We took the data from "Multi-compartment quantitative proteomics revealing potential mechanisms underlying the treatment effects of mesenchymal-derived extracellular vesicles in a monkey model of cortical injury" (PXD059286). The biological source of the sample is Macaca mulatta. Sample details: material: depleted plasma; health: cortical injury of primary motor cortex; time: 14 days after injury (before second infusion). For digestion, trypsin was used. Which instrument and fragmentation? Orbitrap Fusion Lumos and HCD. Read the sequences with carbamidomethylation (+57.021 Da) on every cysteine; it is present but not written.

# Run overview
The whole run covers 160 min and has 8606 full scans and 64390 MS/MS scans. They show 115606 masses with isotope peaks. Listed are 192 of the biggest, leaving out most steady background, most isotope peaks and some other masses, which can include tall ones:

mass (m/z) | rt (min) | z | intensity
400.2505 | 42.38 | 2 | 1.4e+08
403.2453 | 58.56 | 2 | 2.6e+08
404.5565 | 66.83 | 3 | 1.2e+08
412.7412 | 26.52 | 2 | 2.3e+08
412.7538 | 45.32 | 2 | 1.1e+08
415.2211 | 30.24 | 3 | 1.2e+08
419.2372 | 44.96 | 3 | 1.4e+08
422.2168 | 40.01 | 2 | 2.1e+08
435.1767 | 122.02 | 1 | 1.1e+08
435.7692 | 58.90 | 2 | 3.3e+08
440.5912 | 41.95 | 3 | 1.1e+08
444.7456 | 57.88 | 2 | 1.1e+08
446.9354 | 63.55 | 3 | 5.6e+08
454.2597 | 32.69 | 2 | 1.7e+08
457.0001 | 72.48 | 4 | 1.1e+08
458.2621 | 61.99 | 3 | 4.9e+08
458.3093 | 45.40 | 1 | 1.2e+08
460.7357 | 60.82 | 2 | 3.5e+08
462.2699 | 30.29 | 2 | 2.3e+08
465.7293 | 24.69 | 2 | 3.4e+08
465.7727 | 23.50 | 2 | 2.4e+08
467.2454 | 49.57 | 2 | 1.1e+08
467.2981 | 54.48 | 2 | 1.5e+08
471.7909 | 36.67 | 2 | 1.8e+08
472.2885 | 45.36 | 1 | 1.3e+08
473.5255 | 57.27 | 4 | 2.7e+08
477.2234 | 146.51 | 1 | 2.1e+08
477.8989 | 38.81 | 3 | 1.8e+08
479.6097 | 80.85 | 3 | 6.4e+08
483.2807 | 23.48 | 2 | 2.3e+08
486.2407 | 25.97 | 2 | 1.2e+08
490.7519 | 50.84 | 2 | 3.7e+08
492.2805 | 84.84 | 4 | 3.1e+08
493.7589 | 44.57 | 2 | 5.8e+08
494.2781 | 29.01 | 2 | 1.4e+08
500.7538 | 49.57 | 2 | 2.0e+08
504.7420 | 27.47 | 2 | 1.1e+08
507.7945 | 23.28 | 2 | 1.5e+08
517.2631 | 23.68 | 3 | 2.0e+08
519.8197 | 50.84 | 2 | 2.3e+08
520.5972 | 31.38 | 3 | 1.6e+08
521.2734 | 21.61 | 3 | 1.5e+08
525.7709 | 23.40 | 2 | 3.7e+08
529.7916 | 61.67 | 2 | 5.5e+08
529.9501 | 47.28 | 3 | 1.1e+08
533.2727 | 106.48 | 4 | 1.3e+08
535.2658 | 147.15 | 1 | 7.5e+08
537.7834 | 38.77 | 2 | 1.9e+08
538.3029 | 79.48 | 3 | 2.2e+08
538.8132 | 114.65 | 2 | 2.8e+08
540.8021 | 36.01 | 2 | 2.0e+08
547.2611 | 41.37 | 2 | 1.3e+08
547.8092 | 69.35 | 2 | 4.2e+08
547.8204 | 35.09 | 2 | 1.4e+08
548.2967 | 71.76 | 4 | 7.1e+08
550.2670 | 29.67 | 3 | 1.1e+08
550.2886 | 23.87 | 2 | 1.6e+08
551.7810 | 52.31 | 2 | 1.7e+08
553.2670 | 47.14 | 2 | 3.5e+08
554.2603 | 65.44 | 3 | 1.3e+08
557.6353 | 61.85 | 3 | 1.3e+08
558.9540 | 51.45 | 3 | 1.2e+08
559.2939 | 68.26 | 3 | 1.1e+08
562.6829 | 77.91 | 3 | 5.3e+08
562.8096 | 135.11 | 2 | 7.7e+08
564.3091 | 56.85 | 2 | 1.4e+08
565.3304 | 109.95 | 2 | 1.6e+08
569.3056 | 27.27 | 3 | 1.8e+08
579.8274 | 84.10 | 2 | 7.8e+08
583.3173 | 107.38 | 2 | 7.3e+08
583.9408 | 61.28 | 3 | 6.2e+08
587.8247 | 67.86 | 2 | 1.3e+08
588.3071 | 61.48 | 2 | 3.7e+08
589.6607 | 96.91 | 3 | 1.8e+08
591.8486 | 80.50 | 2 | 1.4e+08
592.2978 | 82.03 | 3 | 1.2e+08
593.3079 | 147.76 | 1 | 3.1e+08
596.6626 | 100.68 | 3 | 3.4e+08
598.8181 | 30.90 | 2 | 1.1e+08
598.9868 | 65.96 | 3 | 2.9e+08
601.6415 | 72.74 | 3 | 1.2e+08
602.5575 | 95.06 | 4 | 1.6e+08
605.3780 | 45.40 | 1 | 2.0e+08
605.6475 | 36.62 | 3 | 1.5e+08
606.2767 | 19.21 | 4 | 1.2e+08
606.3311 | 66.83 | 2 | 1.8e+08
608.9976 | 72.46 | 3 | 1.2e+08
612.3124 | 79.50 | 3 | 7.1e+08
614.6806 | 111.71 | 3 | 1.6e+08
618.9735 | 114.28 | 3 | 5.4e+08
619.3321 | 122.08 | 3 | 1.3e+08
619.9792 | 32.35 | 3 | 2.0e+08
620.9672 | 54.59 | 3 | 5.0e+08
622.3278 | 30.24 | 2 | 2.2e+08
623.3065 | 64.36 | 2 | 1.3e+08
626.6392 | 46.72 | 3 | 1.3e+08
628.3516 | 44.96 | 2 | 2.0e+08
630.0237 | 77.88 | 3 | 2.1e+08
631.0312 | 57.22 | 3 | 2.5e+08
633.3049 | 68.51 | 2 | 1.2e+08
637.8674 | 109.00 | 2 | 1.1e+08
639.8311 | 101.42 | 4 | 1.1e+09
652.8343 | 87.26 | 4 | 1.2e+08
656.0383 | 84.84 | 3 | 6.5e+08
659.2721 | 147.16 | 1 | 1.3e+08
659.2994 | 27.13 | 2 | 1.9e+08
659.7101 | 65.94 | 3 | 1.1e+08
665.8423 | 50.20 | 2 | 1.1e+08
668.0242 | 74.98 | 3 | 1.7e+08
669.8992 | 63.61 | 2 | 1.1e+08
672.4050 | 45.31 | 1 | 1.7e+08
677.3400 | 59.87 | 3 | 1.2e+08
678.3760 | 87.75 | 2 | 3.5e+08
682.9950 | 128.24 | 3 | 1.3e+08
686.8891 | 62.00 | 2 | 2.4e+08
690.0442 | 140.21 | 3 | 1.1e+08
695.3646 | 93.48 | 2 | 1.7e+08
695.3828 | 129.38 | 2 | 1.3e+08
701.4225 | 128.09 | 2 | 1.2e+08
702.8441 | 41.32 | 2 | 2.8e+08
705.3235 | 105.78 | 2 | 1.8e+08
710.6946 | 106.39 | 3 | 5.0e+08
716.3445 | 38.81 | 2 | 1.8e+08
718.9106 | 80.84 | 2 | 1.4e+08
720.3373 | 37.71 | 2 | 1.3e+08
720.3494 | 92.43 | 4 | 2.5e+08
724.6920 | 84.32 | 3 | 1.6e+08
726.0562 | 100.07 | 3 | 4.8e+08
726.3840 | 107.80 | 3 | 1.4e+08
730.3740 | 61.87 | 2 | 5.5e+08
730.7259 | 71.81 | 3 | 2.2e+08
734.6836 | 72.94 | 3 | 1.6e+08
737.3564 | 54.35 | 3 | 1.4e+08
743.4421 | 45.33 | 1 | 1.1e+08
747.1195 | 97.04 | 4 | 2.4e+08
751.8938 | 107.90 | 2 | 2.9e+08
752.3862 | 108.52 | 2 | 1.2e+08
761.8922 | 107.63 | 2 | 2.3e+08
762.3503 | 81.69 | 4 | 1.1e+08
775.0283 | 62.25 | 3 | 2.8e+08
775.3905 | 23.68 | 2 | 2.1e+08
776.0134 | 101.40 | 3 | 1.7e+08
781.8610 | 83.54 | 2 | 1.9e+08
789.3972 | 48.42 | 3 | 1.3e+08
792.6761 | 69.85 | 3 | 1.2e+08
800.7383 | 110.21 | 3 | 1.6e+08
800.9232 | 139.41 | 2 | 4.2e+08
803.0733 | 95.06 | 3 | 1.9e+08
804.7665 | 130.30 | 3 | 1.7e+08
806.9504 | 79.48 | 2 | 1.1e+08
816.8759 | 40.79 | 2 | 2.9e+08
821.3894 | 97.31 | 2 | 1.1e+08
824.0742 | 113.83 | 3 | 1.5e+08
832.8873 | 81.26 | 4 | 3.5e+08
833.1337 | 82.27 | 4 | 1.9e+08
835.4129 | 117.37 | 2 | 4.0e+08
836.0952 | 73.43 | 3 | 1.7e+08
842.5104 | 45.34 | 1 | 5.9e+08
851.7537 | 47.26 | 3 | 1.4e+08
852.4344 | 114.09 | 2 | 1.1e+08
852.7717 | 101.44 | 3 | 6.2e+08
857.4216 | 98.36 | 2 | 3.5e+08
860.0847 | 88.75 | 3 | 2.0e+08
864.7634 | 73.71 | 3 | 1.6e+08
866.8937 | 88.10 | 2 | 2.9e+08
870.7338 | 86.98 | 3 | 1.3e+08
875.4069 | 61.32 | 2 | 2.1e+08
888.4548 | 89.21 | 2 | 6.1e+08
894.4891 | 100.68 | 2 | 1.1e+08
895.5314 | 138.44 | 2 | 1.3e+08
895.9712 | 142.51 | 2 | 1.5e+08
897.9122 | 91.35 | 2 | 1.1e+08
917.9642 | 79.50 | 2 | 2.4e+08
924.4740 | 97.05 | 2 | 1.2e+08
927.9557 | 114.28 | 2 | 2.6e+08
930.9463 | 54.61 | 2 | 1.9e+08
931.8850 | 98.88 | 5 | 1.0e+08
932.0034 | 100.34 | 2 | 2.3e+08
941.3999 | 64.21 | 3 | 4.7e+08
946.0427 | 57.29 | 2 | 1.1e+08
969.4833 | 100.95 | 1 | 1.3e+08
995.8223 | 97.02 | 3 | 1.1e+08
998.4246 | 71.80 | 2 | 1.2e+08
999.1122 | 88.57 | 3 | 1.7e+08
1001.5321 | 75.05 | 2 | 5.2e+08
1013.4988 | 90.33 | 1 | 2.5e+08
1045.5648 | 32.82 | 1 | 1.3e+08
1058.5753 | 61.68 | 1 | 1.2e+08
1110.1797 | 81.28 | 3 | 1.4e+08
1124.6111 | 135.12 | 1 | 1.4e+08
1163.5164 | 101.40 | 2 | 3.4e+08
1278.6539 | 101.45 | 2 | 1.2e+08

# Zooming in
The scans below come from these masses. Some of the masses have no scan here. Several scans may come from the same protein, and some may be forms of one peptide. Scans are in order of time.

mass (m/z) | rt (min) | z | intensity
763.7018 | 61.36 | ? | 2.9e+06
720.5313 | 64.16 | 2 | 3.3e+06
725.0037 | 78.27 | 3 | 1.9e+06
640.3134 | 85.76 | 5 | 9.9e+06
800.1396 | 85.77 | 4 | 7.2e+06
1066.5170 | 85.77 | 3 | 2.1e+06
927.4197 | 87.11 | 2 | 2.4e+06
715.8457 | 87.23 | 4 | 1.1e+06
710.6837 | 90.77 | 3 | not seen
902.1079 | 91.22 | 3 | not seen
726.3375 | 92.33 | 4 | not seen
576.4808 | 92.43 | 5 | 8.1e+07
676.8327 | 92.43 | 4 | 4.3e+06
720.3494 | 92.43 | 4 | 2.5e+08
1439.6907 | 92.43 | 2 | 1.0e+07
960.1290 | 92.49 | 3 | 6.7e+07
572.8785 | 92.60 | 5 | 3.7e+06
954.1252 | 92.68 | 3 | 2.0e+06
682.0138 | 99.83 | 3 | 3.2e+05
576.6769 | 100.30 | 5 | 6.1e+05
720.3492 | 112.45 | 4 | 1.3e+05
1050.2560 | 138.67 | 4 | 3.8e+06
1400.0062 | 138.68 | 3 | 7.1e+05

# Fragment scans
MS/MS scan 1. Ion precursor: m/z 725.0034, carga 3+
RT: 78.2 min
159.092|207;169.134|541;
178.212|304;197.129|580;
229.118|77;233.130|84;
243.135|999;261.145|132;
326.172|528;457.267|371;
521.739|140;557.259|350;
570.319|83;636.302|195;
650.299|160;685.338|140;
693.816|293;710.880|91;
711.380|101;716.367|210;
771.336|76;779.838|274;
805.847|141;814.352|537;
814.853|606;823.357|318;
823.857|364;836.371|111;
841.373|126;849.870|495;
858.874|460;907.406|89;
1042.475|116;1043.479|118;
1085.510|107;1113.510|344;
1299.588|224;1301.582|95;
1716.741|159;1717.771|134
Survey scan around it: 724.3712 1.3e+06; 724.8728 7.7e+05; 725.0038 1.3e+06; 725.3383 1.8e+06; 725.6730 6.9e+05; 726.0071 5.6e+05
Putative peptide: YRLHDNENAWSGDSAPVEL
Estimated confidence: very high, 99%
Competing matches: none in contention
Protein: Alpha-1-B glycoprotein (A1BG, F7FJQ0)
Peak labels: y2-H2O 243.14, b14-H2O++ iso1 814.85, internal PV 197.13, internal PV-CO 169.13, b14-H2O++ 814.35, internal PVE 326.17, b15-H2O++ 849.87, b15++ 858.87, y4 457.27, b14++ iso1 823.86, b9++ 557.26, b9 1113.51, b14++ 823.36, b11++ 693.82, b13++ 779.84, b10 1299.59, W immonium 159.09, b10++ 650.30, b15 1716.74, b5 685.34, b8++ 521.74, y2 261.15, b8 iso1 1043.48, b8 1042.48, a9 1085.51, b16++ 907.41, b4 570.32, internal VE 229.12

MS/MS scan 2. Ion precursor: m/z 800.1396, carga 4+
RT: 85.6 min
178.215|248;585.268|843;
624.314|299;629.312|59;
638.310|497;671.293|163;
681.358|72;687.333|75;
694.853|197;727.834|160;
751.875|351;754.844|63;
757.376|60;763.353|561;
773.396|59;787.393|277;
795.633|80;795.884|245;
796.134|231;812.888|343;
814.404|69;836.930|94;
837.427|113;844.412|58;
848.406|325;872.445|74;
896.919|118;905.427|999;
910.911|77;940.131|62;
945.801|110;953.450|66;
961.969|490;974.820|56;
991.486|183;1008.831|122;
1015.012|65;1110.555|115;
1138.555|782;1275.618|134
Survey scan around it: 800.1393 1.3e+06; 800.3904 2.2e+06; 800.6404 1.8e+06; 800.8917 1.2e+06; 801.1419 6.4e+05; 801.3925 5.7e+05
Putative peptide: SSTSPDRIFFHLNAVALGDGGHYTCRYR
Estimated confidence: high, 90%
Competing matches: none in contention
Protein: Alpha-1-B glycoprotein (A1BG, F7FJQ0)
Peak labels: y16++ 905.43, y9++ 585.27, b10 1138.56, y13++ 763.35, b11++ 638.31, y17++ 961.97, b13++ 751.88, y14++ 812.89, y15++ 848.41, b14++ 787.39, precursor-NH3++++ 795.88, precursor-NH3++++ iso1 796.13, b12++ 694.85, b9 991.49, y11++ 671.29, y12++ 727.83, b11 1275.62, y16-NH3++ 896.92, a10 1110.56, b15++ iso1 837.43, y24+++ 945.80, b15++ 836.93, precursor-H2O++++ 795.63, y18+++ 687.33, b16++ 872.45, y17-NH3++ 953.45, b19++ 1015.01, y13-NH3++ 754.84, b11-H2O++ 629.31, b8 844.41, y25+++ 974.82

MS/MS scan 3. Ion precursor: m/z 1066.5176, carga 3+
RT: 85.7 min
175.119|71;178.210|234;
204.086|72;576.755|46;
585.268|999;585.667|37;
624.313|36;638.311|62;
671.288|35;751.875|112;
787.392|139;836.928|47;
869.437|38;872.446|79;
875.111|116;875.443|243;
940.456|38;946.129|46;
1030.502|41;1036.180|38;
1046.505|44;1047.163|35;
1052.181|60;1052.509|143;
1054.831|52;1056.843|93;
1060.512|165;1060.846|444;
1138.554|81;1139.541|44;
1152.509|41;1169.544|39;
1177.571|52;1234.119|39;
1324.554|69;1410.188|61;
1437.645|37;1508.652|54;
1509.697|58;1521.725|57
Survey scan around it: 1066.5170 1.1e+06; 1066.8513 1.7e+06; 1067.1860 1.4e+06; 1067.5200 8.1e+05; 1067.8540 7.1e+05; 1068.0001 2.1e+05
The same neutral mass as scan 2, in a different charge state and at about the same time. Recurring here: scan 2's b10, b11++, b13++, b14++, b15++, b16++, y9++ and y11++.
Putative peptide: SSTSPDRIFFHLNAVALGDGGHYTCRYR
Estimated confidence: high, 90%
Competing matches: none in contention
Protein: Alpha-1-B glycoprotein (A1BG, F7FJQ0)
Peak labels: y9++ 585.27, precursor-NH3+++ 1060.85, precursor-H2O+++ 1060.51, b14++ 787.39, b13++ 751.88, b10 1138.55, b16++ 872.45, y1 175.12, y11-NH3 1324.55, b11++ 638.31, y20++ 1177.57, b15++ 836.93, y9-NH3++ 576.76, y18++ 1030.50, y9-NH3 1152.51, y21++ 1234.12, y9 1169.54, y12-NH3 1437.65, y11++ 671.29

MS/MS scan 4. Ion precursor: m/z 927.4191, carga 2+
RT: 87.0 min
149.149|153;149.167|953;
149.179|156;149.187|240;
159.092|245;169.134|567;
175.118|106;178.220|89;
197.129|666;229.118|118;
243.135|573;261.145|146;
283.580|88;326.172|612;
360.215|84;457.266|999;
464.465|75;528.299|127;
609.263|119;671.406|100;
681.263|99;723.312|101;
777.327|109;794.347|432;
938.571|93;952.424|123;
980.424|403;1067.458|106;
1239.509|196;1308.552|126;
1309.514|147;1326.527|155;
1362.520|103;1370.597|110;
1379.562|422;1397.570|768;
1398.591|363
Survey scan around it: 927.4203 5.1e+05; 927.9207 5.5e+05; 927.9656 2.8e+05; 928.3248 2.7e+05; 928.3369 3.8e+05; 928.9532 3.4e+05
Relative to scan 1, the neutral mass is about 319.16 Da lighter. The peaks in common include that scan's y2 and y4. Shifted by that mass: that scan's b8 to 723.31 (b6 here), b9 to 794.35 (b7 here), b10 to 980.42 (b8 here), b15 to 1397.57 (b13 here).
Putative peptide: LHDNENAWSGDSAPVEL
Estimated confidence: very high, 99%
Competing matches: none in contention
Protein: Alpha-1-B glycoprotein (A1BG, F7FJQ0)
Peak labels: y4 457.27, b13 1397.57, internal PV 197.13, internal PVE 326.17, y2-H2O 243.14, internal PV-CO 169.13, b7 794.35, b13-H2O 1379.56, b8 980.42, W immonium 159.09, b11 1239.51, b12 1326.53, b12-NH3 1309.51, y2 261.15, y5 528.30, a8 952.42, b5 609.26, internal VE 229.12, b7-NH3 777.33, b9 1067.46, b6 723.31, y3 360.22

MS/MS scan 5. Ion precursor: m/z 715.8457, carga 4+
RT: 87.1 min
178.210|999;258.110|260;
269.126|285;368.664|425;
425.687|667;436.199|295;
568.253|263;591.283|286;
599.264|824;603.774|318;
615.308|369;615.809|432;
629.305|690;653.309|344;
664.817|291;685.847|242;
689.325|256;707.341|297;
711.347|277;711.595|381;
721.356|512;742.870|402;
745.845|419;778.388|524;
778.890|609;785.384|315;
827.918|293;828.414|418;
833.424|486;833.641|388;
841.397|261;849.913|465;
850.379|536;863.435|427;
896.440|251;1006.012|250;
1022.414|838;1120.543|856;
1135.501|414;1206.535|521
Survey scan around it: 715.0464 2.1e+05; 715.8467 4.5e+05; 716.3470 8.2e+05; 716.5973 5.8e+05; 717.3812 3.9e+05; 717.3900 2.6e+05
Putative peptide: SSTSPD(-18.01)RIFFHLNAVALGDGGHYTCR
Estimated confidence: very low, 25%
Competing matches: SSTS(-18.01)PDRIFFHLNAVALGDGGHYTCR (very low, 20%); SST(-18.01)SPDRIFFHLNAVALGDGGHYTCR (very low, 15%); S(-18.01)STSPDRIFFHLNAVALGDGGHYTCR (very low, 15%)
Protein: Alpha-1-B glycoprotein (A1BG, F7FJQ0), if the peptide is right
Peak labels (first sequence): b10 1120.54, y9 1022.41, y4 599.26, b11++ 629.31, y7++ 425.69, b14++ iso1 778.89, b14++ 778.39, y11 1206.54, b16++ 863.44, y5++ 368.66, y14++ 745.85, b15++ iso1 828.41, y10 1135.50, b13++ 742.87, precursor-NH3++++ 711.60, y12++ 653.31, y11++ 603.77, y3 436.20, b15++ 827.92, precursor-H2O++++ 711.35, y10++ 568.25, b3-H2O 258.11, b19++ 1006.01, b12++ 685.85

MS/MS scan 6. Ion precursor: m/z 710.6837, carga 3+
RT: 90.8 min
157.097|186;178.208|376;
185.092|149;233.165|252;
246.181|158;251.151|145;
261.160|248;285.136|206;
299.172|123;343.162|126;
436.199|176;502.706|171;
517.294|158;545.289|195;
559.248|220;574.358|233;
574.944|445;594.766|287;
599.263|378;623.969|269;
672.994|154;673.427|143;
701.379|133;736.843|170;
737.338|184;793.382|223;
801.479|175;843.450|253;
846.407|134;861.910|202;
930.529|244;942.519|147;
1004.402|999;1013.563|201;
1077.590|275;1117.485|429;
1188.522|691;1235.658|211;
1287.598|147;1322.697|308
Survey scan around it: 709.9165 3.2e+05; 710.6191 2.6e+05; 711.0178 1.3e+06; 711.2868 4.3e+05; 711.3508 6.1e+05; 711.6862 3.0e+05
Putative peptide: IFFHLNAVALGD(-18.01)GGHYTCR
Estimated confidence: high, 85%
Competing matches: none in contention
Protein: Alpha-1-B glycoprotein (A1BG, F7FJQ0)
Peak labels: y9 1004.40, y11 1188.52, y16+++ 574.94, y10 1117.49, y4 599.26, y11++ 594.77, y17+++ 623.97, b7 843.45, a2 233.17, b2 261.16, y15++ 793.38, y10++ 559.25, internal FH 285.14, y16++ 861.91, b9 1013.56, b4 545.29, y3 436.20, y9++ 502.71, y14++ 736.84, a4 517.29, y18+++ 672.99, b8 942.52, y12 1287.60, internal HL 251.15, internal LNA 299.17

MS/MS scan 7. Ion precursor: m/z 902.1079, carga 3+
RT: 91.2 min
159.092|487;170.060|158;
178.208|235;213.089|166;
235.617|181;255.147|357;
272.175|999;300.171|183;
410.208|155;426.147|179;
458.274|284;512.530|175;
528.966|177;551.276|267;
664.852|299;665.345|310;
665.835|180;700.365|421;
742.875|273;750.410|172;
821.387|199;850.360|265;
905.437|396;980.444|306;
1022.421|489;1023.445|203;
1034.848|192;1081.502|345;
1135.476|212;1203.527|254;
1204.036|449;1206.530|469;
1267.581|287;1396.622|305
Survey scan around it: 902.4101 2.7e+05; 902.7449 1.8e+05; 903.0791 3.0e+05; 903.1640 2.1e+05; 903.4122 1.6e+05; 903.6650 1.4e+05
Putative peptide: TSPDRIFFHLNAVALGDGGHYTCR
Estimated confidence: high, 90%
Competing matches: none in contention
Protein: Alpha-1-B glycoprotein (A1BG, F7FJQ0)
Peak labels: y9 1022.42, y11 1206.53, b12++ 700.37, b11++ 664.85, b9++ 551.28, y7 850.36, y10 1135.48

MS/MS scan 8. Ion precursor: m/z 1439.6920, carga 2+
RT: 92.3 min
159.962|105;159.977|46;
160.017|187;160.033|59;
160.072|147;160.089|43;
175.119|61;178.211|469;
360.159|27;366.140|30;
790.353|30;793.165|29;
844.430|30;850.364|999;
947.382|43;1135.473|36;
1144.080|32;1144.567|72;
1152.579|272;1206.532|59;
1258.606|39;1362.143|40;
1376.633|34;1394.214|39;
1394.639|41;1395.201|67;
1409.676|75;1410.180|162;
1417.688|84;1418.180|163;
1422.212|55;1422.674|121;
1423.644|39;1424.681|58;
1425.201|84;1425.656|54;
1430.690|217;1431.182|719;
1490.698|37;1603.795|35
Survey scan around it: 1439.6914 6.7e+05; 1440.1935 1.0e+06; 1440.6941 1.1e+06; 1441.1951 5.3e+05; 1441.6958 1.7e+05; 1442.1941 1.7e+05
Against scan 7, the neutral mass is about 174.07 Da heavier. Recurring here: scan 7's y7, y10 and y11.
Putative peptide: SSTSPDRIFFHLNAVALGDGGHYTCR
Estimated confidence: high, 90%
Competing matches: none in contention
Protein: Alpha-1-B glycoprotein (A1BG, F7FJQ0)
Peak labels: y7 850.36, precursor-NH3++ 1431.18, y20++ 1152.58, precursor-H2O++ 1430.69, y1 175.12, y11 1206.53, y8-H2O 947.38, y22++ 1258.61, y14 1490.70, y10 1135.47, y15 1603.80, y13 1376.63, y20-NH3++ 1144.08, b8 844.43

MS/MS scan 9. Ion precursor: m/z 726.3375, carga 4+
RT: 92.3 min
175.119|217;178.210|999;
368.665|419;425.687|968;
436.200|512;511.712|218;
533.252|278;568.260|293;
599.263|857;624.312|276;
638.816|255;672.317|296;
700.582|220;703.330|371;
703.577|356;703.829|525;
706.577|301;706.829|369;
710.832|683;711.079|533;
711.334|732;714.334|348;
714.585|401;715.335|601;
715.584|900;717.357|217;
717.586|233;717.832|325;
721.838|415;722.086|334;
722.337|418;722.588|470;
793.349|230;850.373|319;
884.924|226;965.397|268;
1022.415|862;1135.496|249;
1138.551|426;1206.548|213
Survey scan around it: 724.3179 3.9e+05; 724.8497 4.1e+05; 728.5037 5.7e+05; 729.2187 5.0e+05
Putative peptide: SSTSPDRIFFHLNAVALGDGGHYTCR with an aluminium ion in place of three protons (+23.958 Da); the site is not settled
Estimated confidence: low, 40%
Competing matches: none in contention
Protein: Alpha-1-B glycoprotein (A1BG, F7FJQ0), if the peptide is right
Peak labels: y7++ 425.69, y9 1022.42, y4 599.26, y3 436.20, precursor-NH3++++ iso2 722.59, y5++ 368.67, precursor-NH3++++ iso1 722.34, precursor-H2O++++ 721.84, b12++ 706.83, precursor-NH3++++ 722.09, y7 850.37, y10++ 568.26, b14+++ 533.25, y8 965.40, y10 1135.50, y6 793.35, y9++ 511.71, y1 175.12, y11 1206.55

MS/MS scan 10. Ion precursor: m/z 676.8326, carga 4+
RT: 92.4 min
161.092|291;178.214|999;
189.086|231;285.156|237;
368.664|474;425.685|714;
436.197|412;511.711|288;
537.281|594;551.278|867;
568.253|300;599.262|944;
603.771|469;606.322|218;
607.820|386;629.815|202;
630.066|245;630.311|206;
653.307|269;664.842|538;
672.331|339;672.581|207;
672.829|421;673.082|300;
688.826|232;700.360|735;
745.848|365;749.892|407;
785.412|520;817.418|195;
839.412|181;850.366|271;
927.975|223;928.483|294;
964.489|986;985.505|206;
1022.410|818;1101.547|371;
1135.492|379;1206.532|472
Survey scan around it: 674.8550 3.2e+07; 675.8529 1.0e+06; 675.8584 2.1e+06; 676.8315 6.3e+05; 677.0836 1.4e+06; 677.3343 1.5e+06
Same neutral mass as scan 7, in a different charge state. The peaks in common include that scan's b9++, b11++, b12++, y7, y9, y10 and y11.
Putative peptide: TSPDRIFFHLNAVALGDGGHYTCR
Estimated confidence: very high, 99%
Competing matches: none in contention
Protein: Alpha-1-B glycoprotein (A1BG, F7FJQ0)
Peak labels: b8 964.49, y4 599.26, b9++ 551.28, y9 1022.41, b12++ 700.36, y7++ 425.69, b11++ 664.84, b14++ 785.41, y5++ 368.66, y11 1206.53, y11++ 603.77, precursor-NH3++++ iso1 672.83, y3 436.20, b13++ 749.89, b10++ 607.82, y10 1135.49, b9 1101.55, y14++ 745.85, precursor-H2O++++ 672.33, y10++ 568.25, precursor-NH3++++ iso2 673.08, b17++ iso1 928.48, a2 161.09, y9++ 511.71, y7 850.37, y12++ 653.31, y22++++ iso1 630.07, internal NAV 285.16, y13++ 688.83, b2 189.09, b17++ 927.98, precursor-NH3++++ 672.58, y22++++ iso2 630.31, y22++++ 629.82, b7 817.42, y22+++ 839.41

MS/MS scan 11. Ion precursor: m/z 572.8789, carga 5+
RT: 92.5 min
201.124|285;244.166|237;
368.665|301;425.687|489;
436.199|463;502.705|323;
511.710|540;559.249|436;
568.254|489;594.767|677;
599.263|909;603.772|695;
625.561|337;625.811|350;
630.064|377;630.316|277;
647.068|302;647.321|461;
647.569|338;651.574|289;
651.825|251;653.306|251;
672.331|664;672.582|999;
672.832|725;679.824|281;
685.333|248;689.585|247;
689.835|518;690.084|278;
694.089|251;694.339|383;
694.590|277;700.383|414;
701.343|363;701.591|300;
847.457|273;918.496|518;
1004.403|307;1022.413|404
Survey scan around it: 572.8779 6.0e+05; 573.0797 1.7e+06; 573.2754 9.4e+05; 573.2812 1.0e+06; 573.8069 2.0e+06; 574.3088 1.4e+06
Putative peptide: SST(-18.01)SPDRIFFHLNAVALGDGGHYTCR
Estimated confidence: very low, 10%
Competing matches: SSTSPD(-18.01)RIFFHLNAVALGDGGHYTCR (very low, 10%); S(-18.01)STSPDRIFFHLNAVALGDGGHYTCR (very low, 5%); SS(-18.01)TSPDRIFFHLNAVALGDGGHYTCR (very low, 5%)
Protein: Alpha-1-B glycoprotein (A1BG, F7FJQ0), if the peptide is right
Peak labels (first sequence): y4 599.26, y11++ 603.77, y11-H2O++ 594.77, y9++ 511.71, y7++ 425.69, y10++ 568.25, y3 436.20, y10-H2O++ 559.25, y9 1022.41, y9-H2O++ 502.71, y9-H2O 1004.40, y5++ 368.67, y13-H2O++ 679.82, y12++ 653.31

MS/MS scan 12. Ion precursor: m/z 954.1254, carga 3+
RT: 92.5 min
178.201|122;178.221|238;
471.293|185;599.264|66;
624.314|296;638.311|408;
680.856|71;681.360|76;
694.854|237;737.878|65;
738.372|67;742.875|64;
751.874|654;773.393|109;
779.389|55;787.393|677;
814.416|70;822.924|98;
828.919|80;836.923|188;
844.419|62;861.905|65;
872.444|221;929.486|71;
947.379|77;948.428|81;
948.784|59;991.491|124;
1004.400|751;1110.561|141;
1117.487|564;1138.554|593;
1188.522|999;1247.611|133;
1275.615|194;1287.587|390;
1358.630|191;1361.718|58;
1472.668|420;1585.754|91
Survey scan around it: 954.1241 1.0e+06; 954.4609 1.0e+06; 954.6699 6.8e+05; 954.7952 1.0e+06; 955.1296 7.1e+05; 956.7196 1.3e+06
Putative peptide: SSTSPDRIFFHLNAVALGD(-18.01)GGHYTCR
Estimated confidence: very low, 35%
Competing matches: none in contention
Protein: Alpha-1-B glycoprotein (A1BG, F7FJQ0), if the peptide is right
Peak labels: y11 1188.52, y9 1004.40, b14++ 787.39, b13++ 751.87, b10 1138.55, y10 1117.49, y14 1472.67, b11++ 638.31, y12 1287.59, b12++ 694.85, b16++ 872.44, b11 1275.62, y13 1358.63, b15++ 836.92, a10 1110.56, a11 1247.61, b9 991.49, y15 1585.75, y8 947.38, y4 599.26, y16++ 861.91, b13-H2O++ 742.88, b8 844.42

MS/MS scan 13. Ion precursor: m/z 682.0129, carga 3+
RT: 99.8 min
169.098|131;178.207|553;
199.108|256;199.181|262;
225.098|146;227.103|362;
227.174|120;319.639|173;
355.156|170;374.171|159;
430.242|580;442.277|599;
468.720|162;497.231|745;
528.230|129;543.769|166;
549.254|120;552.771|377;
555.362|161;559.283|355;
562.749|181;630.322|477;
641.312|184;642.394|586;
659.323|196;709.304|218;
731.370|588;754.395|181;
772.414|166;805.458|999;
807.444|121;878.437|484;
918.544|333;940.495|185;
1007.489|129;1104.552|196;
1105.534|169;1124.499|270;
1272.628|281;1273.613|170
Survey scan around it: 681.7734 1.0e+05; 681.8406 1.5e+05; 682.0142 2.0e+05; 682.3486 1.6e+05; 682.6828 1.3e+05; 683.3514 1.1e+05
Putative peptide: ILSDETLPAPEFTAEPASR
Estimated confidence: very high, 99%
Competing matches: none in contention
Protein: Alpha-1-B glycoprotein (A1BG, F7FJQ0)
Peak labels: y7 731.37, y4 430.24, y8 878.44, y6 630.32, y10++ 552.77, internal PE 227.10, y5 559.28, y12 1272.63, a2 199.18, internal PE-CO 199.11, b6 659.32, y10 1104.55, b9 940.50, b6-H2O 641.31, b7-H2O 754.40, b7 772.41, y10-H2O++ 543.77, internal PEF 374.17, internal PA 169.10, y9 1007.49, b2 227.17

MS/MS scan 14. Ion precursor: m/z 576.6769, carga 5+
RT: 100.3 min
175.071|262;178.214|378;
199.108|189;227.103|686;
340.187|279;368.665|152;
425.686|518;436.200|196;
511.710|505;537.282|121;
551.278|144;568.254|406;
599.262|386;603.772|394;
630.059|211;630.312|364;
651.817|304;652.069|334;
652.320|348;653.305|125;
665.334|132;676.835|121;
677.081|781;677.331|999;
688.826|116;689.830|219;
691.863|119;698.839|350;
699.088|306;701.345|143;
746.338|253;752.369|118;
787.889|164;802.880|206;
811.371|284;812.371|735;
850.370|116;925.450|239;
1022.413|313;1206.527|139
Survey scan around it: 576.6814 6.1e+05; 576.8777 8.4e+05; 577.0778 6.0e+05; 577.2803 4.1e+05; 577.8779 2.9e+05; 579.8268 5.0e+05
Relative to scan 7, the neutral mass is about 175.05 Da heavier. The peaks in common include that scan's y7, y9 and y11. Shifted by that mass, divided by the ion's charge: that scan's b11++ to 752.37 (b13++ here), b12++ to 787.89 (b14++ here).
Putative peptide: SSTSPDRIFFHLN(+0.98)AVALGDGGHYTCR
Estimated confidence: high, 90%
Competing matches: none in contention
Protein: Alpha-1-B glycoprotein (A1BG, F7FJQ0)
Peak labels: y7++ 425.69, y9++ 511.71, y10++ 568.25, y11++ 603.77, y4 599.26, y9 1022.41, b2 175.07, y14++ 746.34, y15++ 802.88, y3 436.20, b14++ 787.89, y5++ 368.67, y11 1206.53, y12++ 653.31, b13++ 752.37, y13++ 688.83, y7 850.37

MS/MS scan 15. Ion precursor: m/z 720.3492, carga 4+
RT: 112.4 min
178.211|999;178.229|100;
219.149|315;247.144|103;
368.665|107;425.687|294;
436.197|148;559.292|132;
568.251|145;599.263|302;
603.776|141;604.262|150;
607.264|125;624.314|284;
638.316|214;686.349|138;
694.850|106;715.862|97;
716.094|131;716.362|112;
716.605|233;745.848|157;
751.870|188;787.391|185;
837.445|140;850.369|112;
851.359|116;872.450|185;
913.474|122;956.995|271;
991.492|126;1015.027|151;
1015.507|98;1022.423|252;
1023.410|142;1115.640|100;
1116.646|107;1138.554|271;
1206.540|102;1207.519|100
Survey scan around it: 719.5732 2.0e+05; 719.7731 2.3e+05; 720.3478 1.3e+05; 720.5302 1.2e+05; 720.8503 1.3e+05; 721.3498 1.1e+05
Relative to scan 14, the neutral mass is about 0.98 Da lighter. Shared peaks include that scan's y4, y5++, y7, y7++, y9, y10++, y11 and y11++. Moved by the same mass, divided by the ion's charge: scan 14's b13++ to 751.87, b14++ to 787.39, y14++ to 745.85.
Putative peptide: SSTSPDRIFFHLNAVALGDGGHYTCR
Estimated confidence: very high, 99%
Competing matches: none in contention
Protein: Alpha-1-B glycoprotein (A1BG, F7FJQ0)
Peak labels: y4 599.26, y7++ 425.69, b10 1138.55, y9 1022.42, b11++ 638.32, b13++ 751.87, b14++ 787.39, b16++ 872.45, y14++ 745.85, b19++ 1015.03, y3 436.20, y10++ 568.25, y11++ 603.78, b12-NH3++ 686.35, precursor-NH3++++ 716.09, b9 991.49, y7 850.37, y5++ 368.67, b12++ 694.85, y11 1206.54, precursor-H2O++++ 715.86

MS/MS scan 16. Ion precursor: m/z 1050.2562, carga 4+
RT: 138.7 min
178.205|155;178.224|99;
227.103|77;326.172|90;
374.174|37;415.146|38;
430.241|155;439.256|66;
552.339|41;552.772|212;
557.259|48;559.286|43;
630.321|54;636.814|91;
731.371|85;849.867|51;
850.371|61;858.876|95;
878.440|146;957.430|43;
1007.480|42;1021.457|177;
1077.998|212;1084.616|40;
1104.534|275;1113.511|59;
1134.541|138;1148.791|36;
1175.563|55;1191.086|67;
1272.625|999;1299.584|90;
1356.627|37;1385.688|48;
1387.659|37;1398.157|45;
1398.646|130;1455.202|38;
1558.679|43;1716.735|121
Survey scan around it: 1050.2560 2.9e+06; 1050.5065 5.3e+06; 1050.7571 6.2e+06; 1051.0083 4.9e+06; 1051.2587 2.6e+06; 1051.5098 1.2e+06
Against scan 1, the neutral mass is about 2025.01 Da heavier. Recurring here: scan 1's b9, b9++, b10, b15 and b15++.
Putative peptide: YRLHDNENAWSGDSAPVELILSDETLPAPEFTAEPASR
Estimated confidence: very high, 99%
Competing matches: none in contention
Protein: Alpha-1-B glycoprotein (A1BG, F7FJQ0)
Peak labels: y12 1272.63, y10 1104.53, y10++ 552.77, b19++ 1078.00, b18++ 1021.46, y4 430.24, y8 878.44, b20++ 1134.54, b25-NH3++ 1398.65, b15 1716.74, b15++ 858.88, y12++ 636.81, internal PVE 326.17, b10 1299.58, y7 731.37, internal PE 227.10, b21++ 1191.09, internal PVEL 439.26, b15-NH3++ 850.37, b9 1113.51, y11 1175.56, y6 630.32, b15-H2O++ 849.87, b9++ 557.26, b25-H2O++ 1398.16, y5 559.29, b13 1558.68, y9 1007.48, internal PVELI 552.34, b26-NH3++ 1455.20, internal PEF 374.17, b24++ 1356.63

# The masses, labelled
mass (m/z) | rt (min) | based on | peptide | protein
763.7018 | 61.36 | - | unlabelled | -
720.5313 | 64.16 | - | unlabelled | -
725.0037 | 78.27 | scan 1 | YRLHDNENAWSGDSAPVEL | A1BG
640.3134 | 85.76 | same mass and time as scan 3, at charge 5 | SSTSPDRIFFHLNAVALGDGGHYTCRYR | A1BG
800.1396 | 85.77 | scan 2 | SSTSPDRIFFHLNAVALGDGGHYTCRYR | A1BG
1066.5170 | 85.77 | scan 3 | SSTSPDRIFFHLNAVALGDGGHYTCRYR | A1BG
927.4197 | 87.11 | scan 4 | LHDNENAWSGDSAPVEL | A1BG
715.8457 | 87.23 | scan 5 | SSTSPD(-18.01)RIFFHLNAVALGDGGHYTCR (only a guess) | A1BG, if the peptide is right
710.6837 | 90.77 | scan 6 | IFFHLNAVALGD(-18.01)GGHYTCR | A1BG
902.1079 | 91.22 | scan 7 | TSPDRIFFHLNAVALGDGGHYTCR | A1BG
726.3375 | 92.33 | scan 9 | SSTSPDRIFFHLNAVALGDGGHYTCR + an aluminium ion in place of three protons (+23.958 Da) (site open) (only a guess) | A1BG, if the peptide is right
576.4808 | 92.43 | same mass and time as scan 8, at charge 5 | SSTSPDRIFFHLNAVALGDGGHYTCR | A1BG
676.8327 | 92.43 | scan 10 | TSPDRIFFHLNAVALGDGGHYTCR | A1BG
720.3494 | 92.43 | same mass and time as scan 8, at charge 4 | SSTSPDRIFFHLNAVALGDGGHYTCR | A1BG
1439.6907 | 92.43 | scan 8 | SSTSPDRIFFHLNAVALGDGGHYTCR | A1BG
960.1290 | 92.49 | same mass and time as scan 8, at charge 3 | SSTSPDRIFFHLNAVALGDGGHYTCR | A1BG
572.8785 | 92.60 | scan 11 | SST(-18.01)SPDRIFFHLNAVALGDGGHYTCR (only a guess) | A1BG, if the peptide is right
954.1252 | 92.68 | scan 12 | SSTSPDRIFFHLNAVALGD(-18.01)GGHYTCR (only a guess) | A1BG, if the peptide is right
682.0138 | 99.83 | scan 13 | ILSDETLPAPEFTAEPASR | A1BG
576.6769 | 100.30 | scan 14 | SSTSPDRIFFHLN(+0.98)AVALGDGGHYTCR | A1BG
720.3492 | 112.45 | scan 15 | SSTSPDRIFFHLNAVALGDGGHYTCR | A1BG
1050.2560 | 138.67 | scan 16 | YRLHDNENAWSGDSAPVELILSDETLPAPEFTAEPASR | A1BG
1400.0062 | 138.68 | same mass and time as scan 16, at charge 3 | YRLHDNENAWSGDSAPVELILSDETLPAPEFTAEPASR | A1BG

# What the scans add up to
- Scans 1, 2, 3, 4, 6, 7, 8, 10, 13, 14, 15 and 16: 8 peptides of Alpha-1-B glycoprotein (A1BG, F7FJQ0). These scans cover residues 303-366 of its 549 residues. Scans 5, 9, 11 and 12 may belong here too.